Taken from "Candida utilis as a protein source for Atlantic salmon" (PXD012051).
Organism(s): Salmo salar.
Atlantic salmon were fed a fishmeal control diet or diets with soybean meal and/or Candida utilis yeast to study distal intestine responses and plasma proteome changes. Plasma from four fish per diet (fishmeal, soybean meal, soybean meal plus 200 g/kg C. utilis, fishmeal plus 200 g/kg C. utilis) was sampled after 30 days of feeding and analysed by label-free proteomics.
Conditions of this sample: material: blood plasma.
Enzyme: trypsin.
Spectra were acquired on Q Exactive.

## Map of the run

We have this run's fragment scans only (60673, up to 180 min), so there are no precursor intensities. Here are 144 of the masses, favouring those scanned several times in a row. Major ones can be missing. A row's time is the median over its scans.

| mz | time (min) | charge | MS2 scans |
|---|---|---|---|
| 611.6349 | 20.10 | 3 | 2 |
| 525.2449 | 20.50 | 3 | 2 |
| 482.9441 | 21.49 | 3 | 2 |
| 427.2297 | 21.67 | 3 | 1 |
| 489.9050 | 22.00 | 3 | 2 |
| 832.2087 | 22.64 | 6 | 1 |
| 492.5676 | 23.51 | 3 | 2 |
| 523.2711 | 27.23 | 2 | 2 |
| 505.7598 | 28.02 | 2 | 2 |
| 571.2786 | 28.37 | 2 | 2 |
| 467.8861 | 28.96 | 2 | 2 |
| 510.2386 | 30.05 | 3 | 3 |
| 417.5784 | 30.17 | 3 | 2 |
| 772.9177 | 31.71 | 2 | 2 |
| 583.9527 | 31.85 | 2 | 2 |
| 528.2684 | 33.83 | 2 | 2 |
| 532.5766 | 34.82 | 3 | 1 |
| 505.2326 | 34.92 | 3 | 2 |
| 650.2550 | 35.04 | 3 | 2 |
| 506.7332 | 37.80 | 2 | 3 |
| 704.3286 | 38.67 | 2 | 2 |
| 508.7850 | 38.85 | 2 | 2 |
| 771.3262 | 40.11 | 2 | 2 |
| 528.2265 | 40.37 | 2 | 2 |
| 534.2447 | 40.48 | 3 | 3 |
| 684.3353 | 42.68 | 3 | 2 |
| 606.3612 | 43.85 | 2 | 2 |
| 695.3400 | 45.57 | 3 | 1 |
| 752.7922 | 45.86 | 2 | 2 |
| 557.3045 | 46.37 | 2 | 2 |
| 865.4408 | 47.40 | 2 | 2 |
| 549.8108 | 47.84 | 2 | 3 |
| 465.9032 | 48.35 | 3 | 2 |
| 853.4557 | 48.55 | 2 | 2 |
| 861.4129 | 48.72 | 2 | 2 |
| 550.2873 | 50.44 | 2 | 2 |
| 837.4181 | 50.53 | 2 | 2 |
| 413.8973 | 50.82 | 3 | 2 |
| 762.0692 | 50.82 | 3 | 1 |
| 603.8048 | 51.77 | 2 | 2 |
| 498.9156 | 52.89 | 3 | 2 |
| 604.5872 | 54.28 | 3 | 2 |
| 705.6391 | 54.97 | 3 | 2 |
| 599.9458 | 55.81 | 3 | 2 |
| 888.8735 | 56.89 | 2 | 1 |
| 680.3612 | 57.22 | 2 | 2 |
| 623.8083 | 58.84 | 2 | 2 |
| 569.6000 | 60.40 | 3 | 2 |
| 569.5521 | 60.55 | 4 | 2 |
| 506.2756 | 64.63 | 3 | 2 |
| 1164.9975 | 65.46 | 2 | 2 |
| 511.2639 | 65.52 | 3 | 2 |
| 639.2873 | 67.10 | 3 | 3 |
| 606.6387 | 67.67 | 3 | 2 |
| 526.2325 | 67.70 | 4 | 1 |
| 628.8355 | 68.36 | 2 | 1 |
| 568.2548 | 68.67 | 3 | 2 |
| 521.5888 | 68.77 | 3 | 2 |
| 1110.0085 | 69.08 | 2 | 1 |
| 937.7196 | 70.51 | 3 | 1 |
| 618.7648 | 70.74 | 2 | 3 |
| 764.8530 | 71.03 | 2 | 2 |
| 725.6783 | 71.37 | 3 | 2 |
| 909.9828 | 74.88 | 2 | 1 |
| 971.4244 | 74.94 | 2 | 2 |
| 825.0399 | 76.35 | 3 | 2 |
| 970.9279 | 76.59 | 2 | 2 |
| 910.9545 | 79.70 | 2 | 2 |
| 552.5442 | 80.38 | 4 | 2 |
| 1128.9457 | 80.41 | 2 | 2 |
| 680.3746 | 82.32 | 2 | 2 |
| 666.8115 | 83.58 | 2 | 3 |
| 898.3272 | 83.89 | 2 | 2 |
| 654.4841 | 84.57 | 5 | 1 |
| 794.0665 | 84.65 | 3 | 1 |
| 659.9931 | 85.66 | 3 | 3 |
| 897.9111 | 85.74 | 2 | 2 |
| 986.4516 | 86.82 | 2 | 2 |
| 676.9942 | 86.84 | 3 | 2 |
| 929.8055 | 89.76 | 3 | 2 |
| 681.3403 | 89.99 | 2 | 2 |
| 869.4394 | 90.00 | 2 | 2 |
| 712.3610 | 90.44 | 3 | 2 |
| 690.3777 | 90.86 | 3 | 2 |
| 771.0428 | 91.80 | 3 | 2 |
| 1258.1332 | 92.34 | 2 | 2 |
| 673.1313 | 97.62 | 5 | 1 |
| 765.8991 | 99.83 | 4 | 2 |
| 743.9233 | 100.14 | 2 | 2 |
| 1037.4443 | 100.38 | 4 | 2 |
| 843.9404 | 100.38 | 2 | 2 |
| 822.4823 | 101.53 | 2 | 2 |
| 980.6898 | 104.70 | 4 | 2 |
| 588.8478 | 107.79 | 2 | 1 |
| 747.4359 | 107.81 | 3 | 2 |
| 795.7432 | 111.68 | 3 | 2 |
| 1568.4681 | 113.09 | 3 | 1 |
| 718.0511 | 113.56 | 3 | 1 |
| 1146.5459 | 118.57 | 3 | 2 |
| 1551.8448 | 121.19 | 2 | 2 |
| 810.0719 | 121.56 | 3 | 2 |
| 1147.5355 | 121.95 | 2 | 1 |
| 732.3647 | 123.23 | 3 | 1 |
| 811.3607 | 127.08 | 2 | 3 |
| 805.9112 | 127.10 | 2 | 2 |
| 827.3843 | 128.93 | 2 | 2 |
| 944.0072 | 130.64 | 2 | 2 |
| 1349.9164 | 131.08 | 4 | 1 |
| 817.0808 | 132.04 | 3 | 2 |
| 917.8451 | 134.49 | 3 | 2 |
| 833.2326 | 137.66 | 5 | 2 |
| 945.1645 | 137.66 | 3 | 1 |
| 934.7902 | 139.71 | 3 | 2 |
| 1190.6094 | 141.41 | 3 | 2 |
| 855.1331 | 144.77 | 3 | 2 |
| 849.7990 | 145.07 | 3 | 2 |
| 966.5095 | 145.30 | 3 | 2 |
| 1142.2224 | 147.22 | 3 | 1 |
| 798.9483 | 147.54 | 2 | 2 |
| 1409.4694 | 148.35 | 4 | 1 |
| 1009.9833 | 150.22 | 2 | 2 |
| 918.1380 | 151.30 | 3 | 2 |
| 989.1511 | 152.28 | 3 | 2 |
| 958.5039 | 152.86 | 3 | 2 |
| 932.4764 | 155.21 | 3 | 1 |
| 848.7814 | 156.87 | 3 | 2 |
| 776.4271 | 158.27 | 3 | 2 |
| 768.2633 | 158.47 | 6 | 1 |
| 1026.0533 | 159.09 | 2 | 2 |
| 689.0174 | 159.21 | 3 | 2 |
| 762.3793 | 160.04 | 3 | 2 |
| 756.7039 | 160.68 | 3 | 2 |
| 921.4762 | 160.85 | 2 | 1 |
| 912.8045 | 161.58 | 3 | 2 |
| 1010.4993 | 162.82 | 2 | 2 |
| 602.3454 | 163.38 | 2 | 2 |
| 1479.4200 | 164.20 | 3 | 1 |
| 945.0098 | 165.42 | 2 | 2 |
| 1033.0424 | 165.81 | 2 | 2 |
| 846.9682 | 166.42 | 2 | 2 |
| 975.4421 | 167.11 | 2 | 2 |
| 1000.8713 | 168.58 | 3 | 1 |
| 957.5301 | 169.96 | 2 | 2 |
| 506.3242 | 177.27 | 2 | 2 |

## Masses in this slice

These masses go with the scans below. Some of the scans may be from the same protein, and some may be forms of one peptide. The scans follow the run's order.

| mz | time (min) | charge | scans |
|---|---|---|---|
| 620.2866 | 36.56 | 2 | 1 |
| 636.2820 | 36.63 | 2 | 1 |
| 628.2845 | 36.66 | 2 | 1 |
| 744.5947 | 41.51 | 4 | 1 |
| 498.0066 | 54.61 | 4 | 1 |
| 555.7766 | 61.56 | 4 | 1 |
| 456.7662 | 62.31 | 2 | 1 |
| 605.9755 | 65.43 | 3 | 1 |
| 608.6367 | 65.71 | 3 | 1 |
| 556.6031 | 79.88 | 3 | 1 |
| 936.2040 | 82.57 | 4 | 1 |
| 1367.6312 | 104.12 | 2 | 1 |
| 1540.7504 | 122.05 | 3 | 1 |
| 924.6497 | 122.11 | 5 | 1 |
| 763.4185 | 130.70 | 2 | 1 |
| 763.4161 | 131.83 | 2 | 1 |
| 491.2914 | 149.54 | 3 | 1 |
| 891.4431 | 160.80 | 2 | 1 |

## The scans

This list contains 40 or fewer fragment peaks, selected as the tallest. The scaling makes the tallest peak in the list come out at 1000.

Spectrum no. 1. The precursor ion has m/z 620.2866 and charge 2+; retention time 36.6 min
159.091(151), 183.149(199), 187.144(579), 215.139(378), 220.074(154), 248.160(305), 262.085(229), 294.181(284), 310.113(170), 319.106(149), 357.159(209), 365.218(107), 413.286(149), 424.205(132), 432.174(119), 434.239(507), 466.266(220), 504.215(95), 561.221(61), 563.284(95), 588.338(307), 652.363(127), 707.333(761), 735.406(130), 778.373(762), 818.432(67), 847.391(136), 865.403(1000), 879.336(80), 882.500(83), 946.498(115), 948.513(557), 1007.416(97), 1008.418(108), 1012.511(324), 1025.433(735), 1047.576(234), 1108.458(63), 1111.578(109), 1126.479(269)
Putative peptide: ITC[+57.0215]SASGEWTK
How sure: firm, 99%
Runners-up: none in contention
Source protein: Beta-2-glycoprotein 1 (LOC106585643, A0A1S3PIP9)
Ions assigned:
mz,ion
248.160,y2+
434.239,y3+
563.284,y4+
707.333,y6+
778.373,y7+
865.403,y8+
1025.433,y9+
1126.479,y10+
215.139,b2+
847.391,y8-H2O+
424.205,y8-H2O++
1007.416,y9-H2O+
504.215,y9-H2O++
357.159,b3-H2O+
187.144,a2+
262.085,int(TC[+57.0215])
319.106,int(C[+57.0215]SA)
159.091,imm. W
1008.418,y9-H2O+ M+1
Another precursor seems to contribute: KVGGVM[+15.9949]SVTAFK (2+), giving y2+ 294.181, y3+ 365.218, y4+ 466.266, y6+ 652.363, b10+ 946.498, y10+ 1012.511, y11+ 1111.578

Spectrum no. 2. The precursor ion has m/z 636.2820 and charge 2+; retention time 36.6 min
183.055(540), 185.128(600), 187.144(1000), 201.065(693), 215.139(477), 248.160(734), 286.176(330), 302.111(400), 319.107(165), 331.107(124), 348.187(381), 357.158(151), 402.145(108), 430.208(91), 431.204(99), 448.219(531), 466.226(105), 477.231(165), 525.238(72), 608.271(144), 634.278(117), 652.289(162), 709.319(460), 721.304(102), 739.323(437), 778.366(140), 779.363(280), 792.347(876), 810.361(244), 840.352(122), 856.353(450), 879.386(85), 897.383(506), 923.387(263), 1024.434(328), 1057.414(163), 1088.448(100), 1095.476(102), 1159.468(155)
Relative to scan 1, this peptide measures about 31.99 Da heavier. Recurring here: that scan's b2+ and y2+. Moved by the same mass: scan 1's y3+ to 466.226, y6+ to 739.323, y7+ to 810.361, y8+ to 897.383, y9+ to 1057.414.
Putative peptide: ITC[+57.0215]SASGEW[+31.9898]TK
How sure: good, 90%
Runners-up: none in contention
Source protein: Beta-2-glycoprotein 1 (LOC106585643, A0A1S3PIP9)
Ions assigned:
mz,ion
248.160,y2+
466.226,y3+
652.289,y5+
739.323,y6+
810.361,y7+
897.383,y8+
1057.414,y9+
215.139,b2+
448.219,y3-H2O+
634.278,y5-H2O+
721.304,y6-H2O+
792.347,y7-H2O+
879.386,y8-H2O+
357.158,b3-H2O+
187.144,a2+
319.107,int(C[+57.0215]SA)

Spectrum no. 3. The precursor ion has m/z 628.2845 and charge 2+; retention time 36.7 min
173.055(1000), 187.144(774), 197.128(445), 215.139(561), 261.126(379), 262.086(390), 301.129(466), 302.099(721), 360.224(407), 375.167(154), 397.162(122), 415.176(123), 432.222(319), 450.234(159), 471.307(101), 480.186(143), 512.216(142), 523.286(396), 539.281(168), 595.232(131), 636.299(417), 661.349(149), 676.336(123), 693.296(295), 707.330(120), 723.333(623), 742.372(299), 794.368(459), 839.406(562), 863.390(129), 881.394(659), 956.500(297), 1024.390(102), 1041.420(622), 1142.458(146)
Relative to scan 1, the neutral mass is about 16.00 Da heavier. Shared peaks include that scan's b2+. Shifted by that mass: that scan's y3+ to 450.234, y6+ to 723.333, y7+ to 794.368, y8+ to 881.394, y9+ to 1041.420.
Putative peptide: ITC[+57.0215]SASGEW[+15.9949]TK
How sure: fair, 75%
Runners-up: none in contention
Source protein: Beta-2-glycoprotein 1 (LOC106585643, A0A1S3PIP9), if the peptide is right
Ions assigned:
mz,ion
450.234,y3+
636.299,y5+
723.333,y6+
794.368,y7+
881.394,y8+
1041.420,y9+
1142.458,y10+
215.139,b2+
375.167,b3+
432.222,y3-H2O+
863.390,y8-H2O+
1024.390,y9-NH3+
512.216,y9-H2O++
197.128,b2-H2O+
187.144,a2+
262.086,int(TC[+57.0215])

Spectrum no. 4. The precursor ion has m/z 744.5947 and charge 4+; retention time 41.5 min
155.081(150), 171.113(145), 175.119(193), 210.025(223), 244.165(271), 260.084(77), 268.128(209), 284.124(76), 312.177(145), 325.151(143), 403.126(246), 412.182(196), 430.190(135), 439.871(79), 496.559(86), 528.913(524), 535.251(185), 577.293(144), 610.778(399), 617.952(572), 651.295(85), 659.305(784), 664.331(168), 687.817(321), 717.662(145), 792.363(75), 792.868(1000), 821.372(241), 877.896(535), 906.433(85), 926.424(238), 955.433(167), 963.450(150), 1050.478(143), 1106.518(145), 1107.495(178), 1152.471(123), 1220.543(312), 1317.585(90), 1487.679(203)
Putative peptide: GLSGDLGPEGPSGPP[+15.9949]GPP[+15.9949]GPP[+15.9949]GSGGGQSHQHR
How sure: good, 85%
Runners-up: none in contention
Source protein: Complement C1q subcomponent subunit C (C1QC, B5X3K9)
Ions assigned:
mz,ion
175.119,y1+
312.177,y2+
577.293,y4+
664.331,y5+
906.433,y8+
963.450,y9+
1050.478,y10+
1107.495,y11+
1220.543,y12+
610.778,y12++
1317.585,y13+
659.305,y13++
439.871,y13+++
687.817,y14++
1487.679,y15+
496.559,y15+++
792.868,y16++
528.913,y16+++
821.372,y17++
877.896,y18++
926.424,y19++
617.952,y19+++
171.113,b2+
430.190,b5+
412.182,b5-H2O+
1106.518,b13-H2O+
155.081,int(GP)
268.128,int(GPP[+15.9949])
284.124,int(GPE)
325.151,int(GPP[+15.9949]G)
535.251,int(PP[+15.9949]GPP[+15.9949]G)

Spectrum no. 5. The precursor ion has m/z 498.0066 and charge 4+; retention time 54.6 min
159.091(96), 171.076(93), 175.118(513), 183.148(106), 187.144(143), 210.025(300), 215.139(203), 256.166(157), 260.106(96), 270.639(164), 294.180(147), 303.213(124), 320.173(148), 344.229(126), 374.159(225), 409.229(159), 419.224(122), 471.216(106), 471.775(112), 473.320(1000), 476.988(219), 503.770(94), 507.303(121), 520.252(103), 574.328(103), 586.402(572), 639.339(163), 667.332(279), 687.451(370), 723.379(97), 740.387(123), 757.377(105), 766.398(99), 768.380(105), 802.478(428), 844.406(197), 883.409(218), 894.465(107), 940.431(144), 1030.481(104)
Putative peptide: VC[+57.0215]GRPPVTDGM[+15.9949]DTLGLKR at M+1
How sure: firm, 99%
Runners-up: none in contention
Source protein: Beta-2-glycoprotein 1 (LOC106585643, A0A1S3PIP9)
Ions assigned:
mz,ion
175.118,y1+
303.213,y2+
473.320,y4+
586.402,y5+
687.451,y6+
344.229,y6++
802.478,y7+
503.770,y9++
260.106,b2+
667.332,b6+
766.398,b7+
520.252,b10++
639.339,a6+
187.144,int(TL-CO)
215.139,int(TL)
294.180,int(PPV)
374.159,int(C[+57.0215]GR)
471.216,int(C[+57.0215]GRP)

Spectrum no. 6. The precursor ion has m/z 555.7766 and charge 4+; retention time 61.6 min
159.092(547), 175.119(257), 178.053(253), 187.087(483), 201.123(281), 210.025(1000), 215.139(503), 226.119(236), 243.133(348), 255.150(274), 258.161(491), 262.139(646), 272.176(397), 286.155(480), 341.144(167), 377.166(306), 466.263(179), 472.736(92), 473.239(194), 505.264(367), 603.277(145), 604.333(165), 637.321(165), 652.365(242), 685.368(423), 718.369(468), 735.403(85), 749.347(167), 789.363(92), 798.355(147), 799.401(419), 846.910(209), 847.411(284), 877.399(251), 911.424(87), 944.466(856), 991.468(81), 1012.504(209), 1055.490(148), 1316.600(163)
Putative peptide: VWLETFKDEQPENVKDDK
How sure: firm, 99%
Runners-up: none in contention
Source protein: Complement C1q subcomponent subunit C (C1QC, B5X3K9)
Ions assigned:
mz,ion
262.139,y2+
377.166,y3+
505.264,y4+
604.333,y5+
718.369,y6+
847.411,y7+
944.466,y8+
472.736,y8++
1316.600,y11+
846.910,y14++
911.424,y15++
286.155,b2+
1055.490,y9-NH3+
258.161,a2+
215.139,int(LE-CO)
226.119,int(QP)
243.133,int(LE)
341.144,int(PEN)
159.092,imm. W

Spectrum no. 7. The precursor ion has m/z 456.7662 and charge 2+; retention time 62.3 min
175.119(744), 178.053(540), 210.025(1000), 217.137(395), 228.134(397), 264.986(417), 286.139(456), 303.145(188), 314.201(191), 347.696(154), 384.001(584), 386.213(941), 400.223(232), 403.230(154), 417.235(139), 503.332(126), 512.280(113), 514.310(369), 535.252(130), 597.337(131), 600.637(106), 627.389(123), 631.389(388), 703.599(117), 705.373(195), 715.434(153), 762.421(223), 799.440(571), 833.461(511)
Putative peptide: IGDLKPNR
How sure: firm, 99%
Runners-up: none in contention
Source protein: Beta-2-glycoprotein 1 (LOC106585643, A0A1S3PIP9)
Ions assigned:
mz,ion
175.119,y1+
386.213,y3+
514.310,y4+
627.389,y5+
314.201,y5++
799.440,y7+
400.223,y7++
286.139,b3+

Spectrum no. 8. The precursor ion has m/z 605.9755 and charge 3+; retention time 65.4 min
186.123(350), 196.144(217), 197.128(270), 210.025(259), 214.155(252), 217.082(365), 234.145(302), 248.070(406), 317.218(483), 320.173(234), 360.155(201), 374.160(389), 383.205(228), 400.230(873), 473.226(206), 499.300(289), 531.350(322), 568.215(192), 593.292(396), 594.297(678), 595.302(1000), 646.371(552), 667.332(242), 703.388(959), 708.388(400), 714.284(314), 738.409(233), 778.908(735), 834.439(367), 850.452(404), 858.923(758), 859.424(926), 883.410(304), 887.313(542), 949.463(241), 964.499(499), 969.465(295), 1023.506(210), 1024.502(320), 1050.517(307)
Putative peptide: VC[+57.0215]GRPPVTDGMDTLGLK
How sure: firm, 99%
Runners-up: none in contention
Source protein: Beta-2-glycoprotein 1 (LOC106585643, A0A1S3PIP9)
Ions assigned:
mz,ion
317.218,y3+
531.350,y5+
646.371,y6+
834.439,y8+
949.463,y9+
1050.517,y10+
778.908,y15++
858.923,y16++
473.226,b4+
667.332,b6+
374.160,int(C[+57.0215]GR)
859.424,y16++ M+1

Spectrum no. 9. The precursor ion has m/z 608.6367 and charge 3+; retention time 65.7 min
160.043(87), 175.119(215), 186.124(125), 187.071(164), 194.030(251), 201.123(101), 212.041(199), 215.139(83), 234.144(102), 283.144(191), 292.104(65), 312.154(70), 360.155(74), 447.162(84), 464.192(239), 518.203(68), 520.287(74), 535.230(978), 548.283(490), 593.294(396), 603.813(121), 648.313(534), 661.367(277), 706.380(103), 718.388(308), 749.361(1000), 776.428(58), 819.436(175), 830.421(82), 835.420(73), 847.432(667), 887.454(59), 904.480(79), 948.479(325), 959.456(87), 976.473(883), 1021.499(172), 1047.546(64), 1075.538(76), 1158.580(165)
Putative peptide: RVYEIGEEVTLAC[+57.0215]ER
How sure: firm, 99%
Runners-up: none in contention
Source protein: Beta-2-glycoprotein 1 (LOC106585643, A0A1S3PIP9)
Ions assigned:
mz,ion
175.119,y1+
464.192,y3+
535.230,y4+
648.313,y5+
749.361,y6+
548.283,b4+
661.367,b5+
718.388,b6+
847.432,b7+
976.473,b8+
1075.538,b9+
447.162,y3-NH3+
518.203,y4-NH3+
830.421,y7-H2O+
959.456,b8-NH3+
1158.580,b10-H2O+
520.287,a4+
819.436,a7+
948.479,a8+
1047.546,a9+
187.071,int(GE)
201.123,int(VT)
215.139,int(TL)

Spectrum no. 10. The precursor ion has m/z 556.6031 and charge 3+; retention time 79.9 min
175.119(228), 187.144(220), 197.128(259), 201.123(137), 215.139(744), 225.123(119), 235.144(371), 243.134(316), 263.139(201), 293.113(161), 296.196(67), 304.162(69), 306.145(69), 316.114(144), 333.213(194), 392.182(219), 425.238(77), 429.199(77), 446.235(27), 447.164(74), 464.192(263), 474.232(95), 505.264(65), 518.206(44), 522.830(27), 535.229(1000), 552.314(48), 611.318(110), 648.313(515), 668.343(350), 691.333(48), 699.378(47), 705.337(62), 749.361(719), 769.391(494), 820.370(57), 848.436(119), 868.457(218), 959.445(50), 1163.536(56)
Compared with scan 9, the neutral mass is about 156.10 Da lighter. Recurring here: that scan's y1+, y3+, y4+, y5+ and y6+. Shifted by that mass: that scan's b4+ to 392.182 (b3+ here), b5+ to 505.264 (b4+ here), b7+ to 691.333 (b6+ here), b8+ to 820.370 (b7+ here).
Putative peptide: VYEIGEEVTLAC[+57.0215]ER
How sure: firm, 99%
Runners-up: none in contention
Source protein: Beta-2-glycoprotein 1 (LOC106585643, A0A1S3PIP9)
Ions assigned:
mz,ion
175.119,y1+
304.162,y2+
464.192,y3+
535.229,y4+
648.313,y5+
749.361,y6+
848.436,y7+
1163.536,y10+
263.139,b2+
392.182,b3+
505.264,b4+
691.333,b6+
820.370,b7+
447.164,y3-NH3+
518.206,y4-NH3+
235.144,a2+
187.144,int(TL-CO)
197.128,int(TL-H2O)
201.123,int(VT)
215.139,int(TL)
225.123,int(EI-H2O)
243.134,int(EI)
293.113,int(YE)
316.114,int(GEE)
429.199,int(EIGE)

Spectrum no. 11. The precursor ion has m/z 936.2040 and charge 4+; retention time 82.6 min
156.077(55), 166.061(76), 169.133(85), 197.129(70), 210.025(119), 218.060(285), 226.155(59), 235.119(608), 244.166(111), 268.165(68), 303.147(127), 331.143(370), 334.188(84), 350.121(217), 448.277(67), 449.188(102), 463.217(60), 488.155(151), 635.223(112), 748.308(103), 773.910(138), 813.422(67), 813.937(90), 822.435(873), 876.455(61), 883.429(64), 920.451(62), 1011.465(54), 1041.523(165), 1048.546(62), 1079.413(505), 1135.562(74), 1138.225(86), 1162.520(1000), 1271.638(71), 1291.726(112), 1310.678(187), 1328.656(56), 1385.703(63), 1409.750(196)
Putative peptide: C[+57.0215]GIPVASQC[+57.0215]IDGTLSTPEC[+57.0215]FKEPGKMEYTLKPK
How sure: tentative, 60%
Runners-up: none in contention
Source protein: Beta-2-glycoprotein 1 (LOC106585643, A0A1S3PIP9), if the peptide is right
Ions assigned:
mz,ion
244.166,y2+
1041.523,y17++
1135.562,y19++
1328.656,y23++
218.060,b2+
331.143,b3+
226.155,y2-H2O+
303.147,a3+

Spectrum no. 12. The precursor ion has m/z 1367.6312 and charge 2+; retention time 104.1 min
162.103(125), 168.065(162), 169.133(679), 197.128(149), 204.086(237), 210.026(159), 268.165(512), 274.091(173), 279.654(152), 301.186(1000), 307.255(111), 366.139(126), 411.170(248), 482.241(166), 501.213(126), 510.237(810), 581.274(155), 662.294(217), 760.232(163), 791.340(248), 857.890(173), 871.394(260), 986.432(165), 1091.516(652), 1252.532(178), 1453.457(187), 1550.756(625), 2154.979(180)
Putative peptide: C[+39.9949]GIPVASQC[+57.0215]IDGTLSTPEC[+57.0215]FKEPGK
How sure: speculative, 35%
Runners-up: none in contention
Source protein: Beta-2-glycoprotein 1 (LOC106585643, A0A1S3PIP9), if the peptide is right
Ions assigned:
mz,ion
301.186,y3+
1091.516,y9+
1550.756,y14+
411.170,b4+
510.237,b5+
581.274,b6+
482.241,a5+
169.133,int(PV-CO)
197.128,int(PV)
268.165,int(GIP)
662.294,int(PEC[+57.0215]FK)
791.340,int(PEC[+57.0215]FKE)

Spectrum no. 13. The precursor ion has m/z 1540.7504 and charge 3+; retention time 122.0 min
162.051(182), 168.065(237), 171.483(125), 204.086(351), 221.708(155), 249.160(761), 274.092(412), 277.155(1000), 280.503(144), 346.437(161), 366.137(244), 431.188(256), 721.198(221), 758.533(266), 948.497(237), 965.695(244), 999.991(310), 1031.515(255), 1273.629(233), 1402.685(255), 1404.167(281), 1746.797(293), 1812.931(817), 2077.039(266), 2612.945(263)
Putative peptide: LYLQPGFEPKPEFVHQSQDAYDSEPVTLEGLAEVNEWVEK at M+2
How sure: tentative, 50%
Runners-up: none in contention
Source protein: a variant or close relative of Alpha-2-antiplasmin isoform X1 (LOC106581172, A0ABM3DLQ9), if the peptide is right
Ions assigned:
mz,ion
1273.629,y11+
1402.685,y12+
1812.931,y16+
277.155,b2+
948.497,b8+
249.160,a2+

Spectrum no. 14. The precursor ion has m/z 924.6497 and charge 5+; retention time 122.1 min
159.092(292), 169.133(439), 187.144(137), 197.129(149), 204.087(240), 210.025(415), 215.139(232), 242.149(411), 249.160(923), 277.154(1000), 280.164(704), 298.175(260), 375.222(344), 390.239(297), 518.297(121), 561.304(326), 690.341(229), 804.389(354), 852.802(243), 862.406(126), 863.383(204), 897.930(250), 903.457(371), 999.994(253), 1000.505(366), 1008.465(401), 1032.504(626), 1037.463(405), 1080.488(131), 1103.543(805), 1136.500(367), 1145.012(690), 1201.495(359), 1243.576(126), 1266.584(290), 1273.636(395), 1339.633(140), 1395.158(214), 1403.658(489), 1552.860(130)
Putative peptide: LYLQPGFEPKPEFVHQSQDAYDSEPVTLEGLAEVNEWVEK at M+1
How sure: fair, 65%
Runners-up: LYLQPGFEPKPEFVHQ[+0.9840]SQDAYDSEPVTLEGLAEVNEWVEK (speculative, 15%); LYLQPGFEPKPEFVHQSQ[+0.9840]DAYDSEPVTLEGLAEVNEWVEK (speculative, 5%)
Source protein: a variant or close relative of Alpha-2-antiplasmin isoform X1 (LOC106581172, A0ABM3DLQ9), if the peptide is right
Ions assigned under the best match:
mz,ion
375.222,y3+
561.304,y4+
690.341,y5+
804.389,y6+
903.457,y7+
1032.504,y8+
1103.543,y9+
1273.636,y11+
277.154,b2+
390.239,b3+
518.297,b4+
1403.658,b24++
1395.158,b24-NH3++
249.160,a2+
169.133,int(PV-CO)
187.144,int(TL-CO)
197.129,int(PV)
215.139,int(TL)
242.149,int(LQ)
280.164,int(PVT-H2O)
298.175,int(PVT)
159.092,imm. W

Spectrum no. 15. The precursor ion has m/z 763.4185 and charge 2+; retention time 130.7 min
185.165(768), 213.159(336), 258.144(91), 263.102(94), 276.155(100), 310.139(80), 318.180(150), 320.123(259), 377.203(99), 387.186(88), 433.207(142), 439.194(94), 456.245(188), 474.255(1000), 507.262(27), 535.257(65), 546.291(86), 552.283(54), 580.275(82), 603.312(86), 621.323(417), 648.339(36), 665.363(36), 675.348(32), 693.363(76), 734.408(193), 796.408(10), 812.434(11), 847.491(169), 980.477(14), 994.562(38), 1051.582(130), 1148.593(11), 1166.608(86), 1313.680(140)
Putative peptide: IVFN[+0.9840]GFLLFPTEK
How sure: firm, 99%
Runners-up: none in contention
Source protein: Complement C1q subcomponent subunit C (C1QC, B5X3K9)
Ions assigned:
mz,ion
276.155,y2+
377.203,y3+
474.255,y4+
621.323,y5+
734.408,y6+
847.491,y7+
994.562,y8+
1051.582,y9+
1166.608,y10+
1313.680,y11+
213.159,b2+
258.144,y2-H2O+
456.245,y4-H2O+
603.312,y5-H2O+
1148.593,y10-H2O+
648.339,y11-H2O++
185.165,a2+
263.102,int(FN[+0.9840])
318.180,int(GFL)
320.123,int(FN[+0.9840]G)
433.207,int(N[+0.9840]GFL)

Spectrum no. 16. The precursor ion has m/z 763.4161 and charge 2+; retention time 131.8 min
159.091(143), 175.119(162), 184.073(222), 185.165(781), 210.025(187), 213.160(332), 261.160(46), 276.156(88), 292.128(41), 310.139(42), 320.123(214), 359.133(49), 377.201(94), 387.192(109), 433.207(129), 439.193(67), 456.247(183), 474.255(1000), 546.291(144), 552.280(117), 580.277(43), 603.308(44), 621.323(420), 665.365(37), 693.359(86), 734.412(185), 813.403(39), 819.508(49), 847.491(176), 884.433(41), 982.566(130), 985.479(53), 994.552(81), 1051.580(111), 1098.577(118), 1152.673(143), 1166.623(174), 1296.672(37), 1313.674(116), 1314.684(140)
Same precursor as scan 15. Shared peaks include that scan's y3+, y4+, y5+, y6+, y7+, y8+, y9+ and y11+.
Putative peptide: IVFN[+0.9840]GFLLFPTEK
How sure: firm, 99%
Runners-up: none in contention
Source protein: Complement C1q subcomponent subunit C (C1QC, B5X3K9)
Ions assigned:
mz,ion
276.156,y2+
377.201,y3+
474.255,y4+
621.323,y5+
734.412,y6+
847.491,y7+
994.552,y8+
1051.580,y9+
1313.674,y11+
213.160,b2+
456.247,y4-H2O+
603.308,y5-H2O+
185.165,a2+
261.160,int(FL)
320.123,int(FN[+0.9840]G)
433.207,int(N[+0.9840]GFL)
1314.684,y11+ M+1

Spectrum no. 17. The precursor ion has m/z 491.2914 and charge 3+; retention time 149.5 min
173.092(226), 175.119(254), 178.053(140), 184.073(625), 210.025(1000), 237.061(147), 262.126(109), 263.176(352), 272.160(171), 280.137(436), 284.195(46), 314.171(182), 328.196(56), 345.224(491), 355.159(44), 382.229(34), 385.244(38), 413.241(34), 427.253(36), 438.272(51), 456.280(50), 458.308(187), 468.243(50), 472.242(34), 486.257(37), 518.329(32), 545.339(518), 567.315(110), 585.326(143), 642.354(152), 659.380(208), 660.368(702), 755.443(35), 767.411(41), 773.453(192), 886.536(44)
Putative peptide: RMTPVLIREVTR at M+1
How sure: tentative, 45%
Runners-up: none in contention
Source protein: Glycylpeptide N-tetradecanoyltransferase (nmt1b, A0A1S3NFB7), if the peptide is right
Ions assigned:
mz,ion
175.119,y1+
660.368,y5+
773.453,y6+
886.536,y7+
486.257,b4+
585.326,b5+
642.354,y5-H2O+
755.443,y6-H2O+
468.243,b4-H2O+
567.315,b5-H2O+

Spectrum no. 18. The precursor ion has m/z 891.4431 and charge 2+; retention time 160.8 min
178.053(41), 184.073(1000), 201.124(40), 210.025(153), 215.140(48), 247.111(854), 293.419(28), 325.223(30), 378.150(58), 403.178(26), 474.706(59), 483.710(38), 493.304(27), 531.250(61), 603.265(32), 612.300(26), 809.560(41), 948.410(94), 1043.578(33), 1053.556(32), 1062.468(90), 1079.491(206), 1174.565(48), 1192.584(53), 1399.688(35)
Putative peptide: FPFNNQMSLLIVMPM
How sure: good, 90%
Runners-up: none in contention
Source protein: Alpha-2-antiplasmin isoform X1 (LOC106581172, A0ABM3DLQ9)
Ions assigned:
mz,ion
247.111,y2+
378.150,y3+
1079.491,b9+
1192.584,b10+
603.265,b5-NH3+
948.410,b8-H2O+
1062.468,b9-NH3+
1174.565,b10-H2O+
201.124,int(SL)

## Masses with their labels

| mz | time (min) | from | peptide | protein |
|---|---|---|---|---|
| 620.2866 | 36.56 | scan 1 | ITC[+57.0215]SASGEWTK | Beta-2-glycoprotein 1 (A0A1S3PIP9) |
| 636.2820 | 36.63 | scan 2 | ITC[+57.0215]SASGEW[+31.9898]TK | Beta-2-glycoprotein 1 (A0A1S3PIP9) |
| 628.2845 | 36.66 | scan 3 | ITC[+57.0215]SASGEW[+15.9949]TK (uncertain) | Beta-2-glycoprotein 1 (A0A1S3PIP9), if the peptide is right |
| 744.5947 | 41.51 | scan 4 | GLSGDLGPEGPSGPP[+15.9949]GPP[+15.9949]GPP[+15.9949]GSGGGQSHQHR | C1QC |
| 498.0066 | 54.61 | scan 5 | VC[+57.0215]GRPPVTDGM[+15.9949]DTLGLKR at M+1 | Beta-2-glycoprotein 1 (A0A1S3PIP9) |
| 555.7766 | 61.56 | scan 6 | VWLETFKDEQPENVKDDK | C1QC |
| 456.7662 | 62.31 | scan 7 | IGDLKPNR | Beta-2-glycoprotein 1 (A0A1S3PIP9) |
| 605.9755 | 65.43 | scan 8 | VC[+57.0215]GRPPVTDGMDTLGLK | Beta-2-glycoprotein 1 (A0A1S3PIP9) |
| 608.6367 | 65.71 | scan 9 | RVYEIGEEVTLAC[+57.0215]ER | Beta-2-glycoprotein 1 (A0A1S3PIP9) |
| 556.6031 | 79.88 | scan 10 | VYEIGEEVTLAC[+57.0215]ER | Beta-2-glycoprotein 1 (A0A1S3PIP9) |
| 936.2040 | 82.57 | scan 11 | C[+57.0215]GIPVASQC[+57.0215]IDGTLSTPEC[+57.0215]FKEPGKMEYTLKPK (uncertain) | Beta-2-glycoprotein 1 (A0A1S3PIP9), if the peptide is right |
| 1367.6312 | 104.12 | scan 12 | C[+39.9949]GIPVASQC[+57.0215]IDGTLSTPEC[+57.0215]FKEPGK (only a guess) | Beta-2-glycoprotein 1 (A0A1S3PIP9), if the peptide is right |
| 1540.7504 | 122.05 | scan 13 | LYLQPGFEPKPEFVHQSQDAYDSEPVTLEGLAEVNEWVEK at M+2 (uncertain) | a variant or close relative of Alpha-2-antiplasmin isoform X1 (A0ABM3DLQ9), if the peptide is right |
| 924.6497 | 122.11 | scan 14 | LYLQPGFEPKPEFVHQSQDAYDSEPVTLEGLAEVNEWVEK at M+1 (uncertain) | a variant or close relative of Alpha-2-antiplasmin isoform X1 (A0ABM3DLQ9), if the peptide is right |
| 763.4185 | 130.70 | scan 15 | IVFN[+0.9840]GFLLFPTEK | C1QC |
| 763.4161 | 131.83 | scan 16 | IVFN[+0.9840]GFLLFPTEK | C1QC |
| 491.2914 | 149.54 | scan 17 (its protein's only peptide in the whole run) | RMTPVLIREVTR at M+1 (only a guess) | nmt1b, if the peptide is right (rests on one peptide) |
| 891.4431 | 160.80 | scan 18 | FPFNNQMSLLIVMPM | Alpha-2-antiplasmin isoform X1 (A0ABM3DLQ9) |

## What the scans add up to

- Scans 1, 2, 5, 7, 8, 9 and 10: 6 peptides of Beta-2-glycoprotein 1 (LOC106585643, A0A1S3PIP9). These scans cover residues 24-55, 67-77 and 284-291 of its 356 residues. Scans 3, 11 and 12 may belong here too.
- Scans 4, 6, 15 and 16: 3 peptides of Complement C1q subcomponent subunit C (C1QC, B5X3K9). These scans cover residues 82-113, 213-230 and 235-247 of its 247 residues.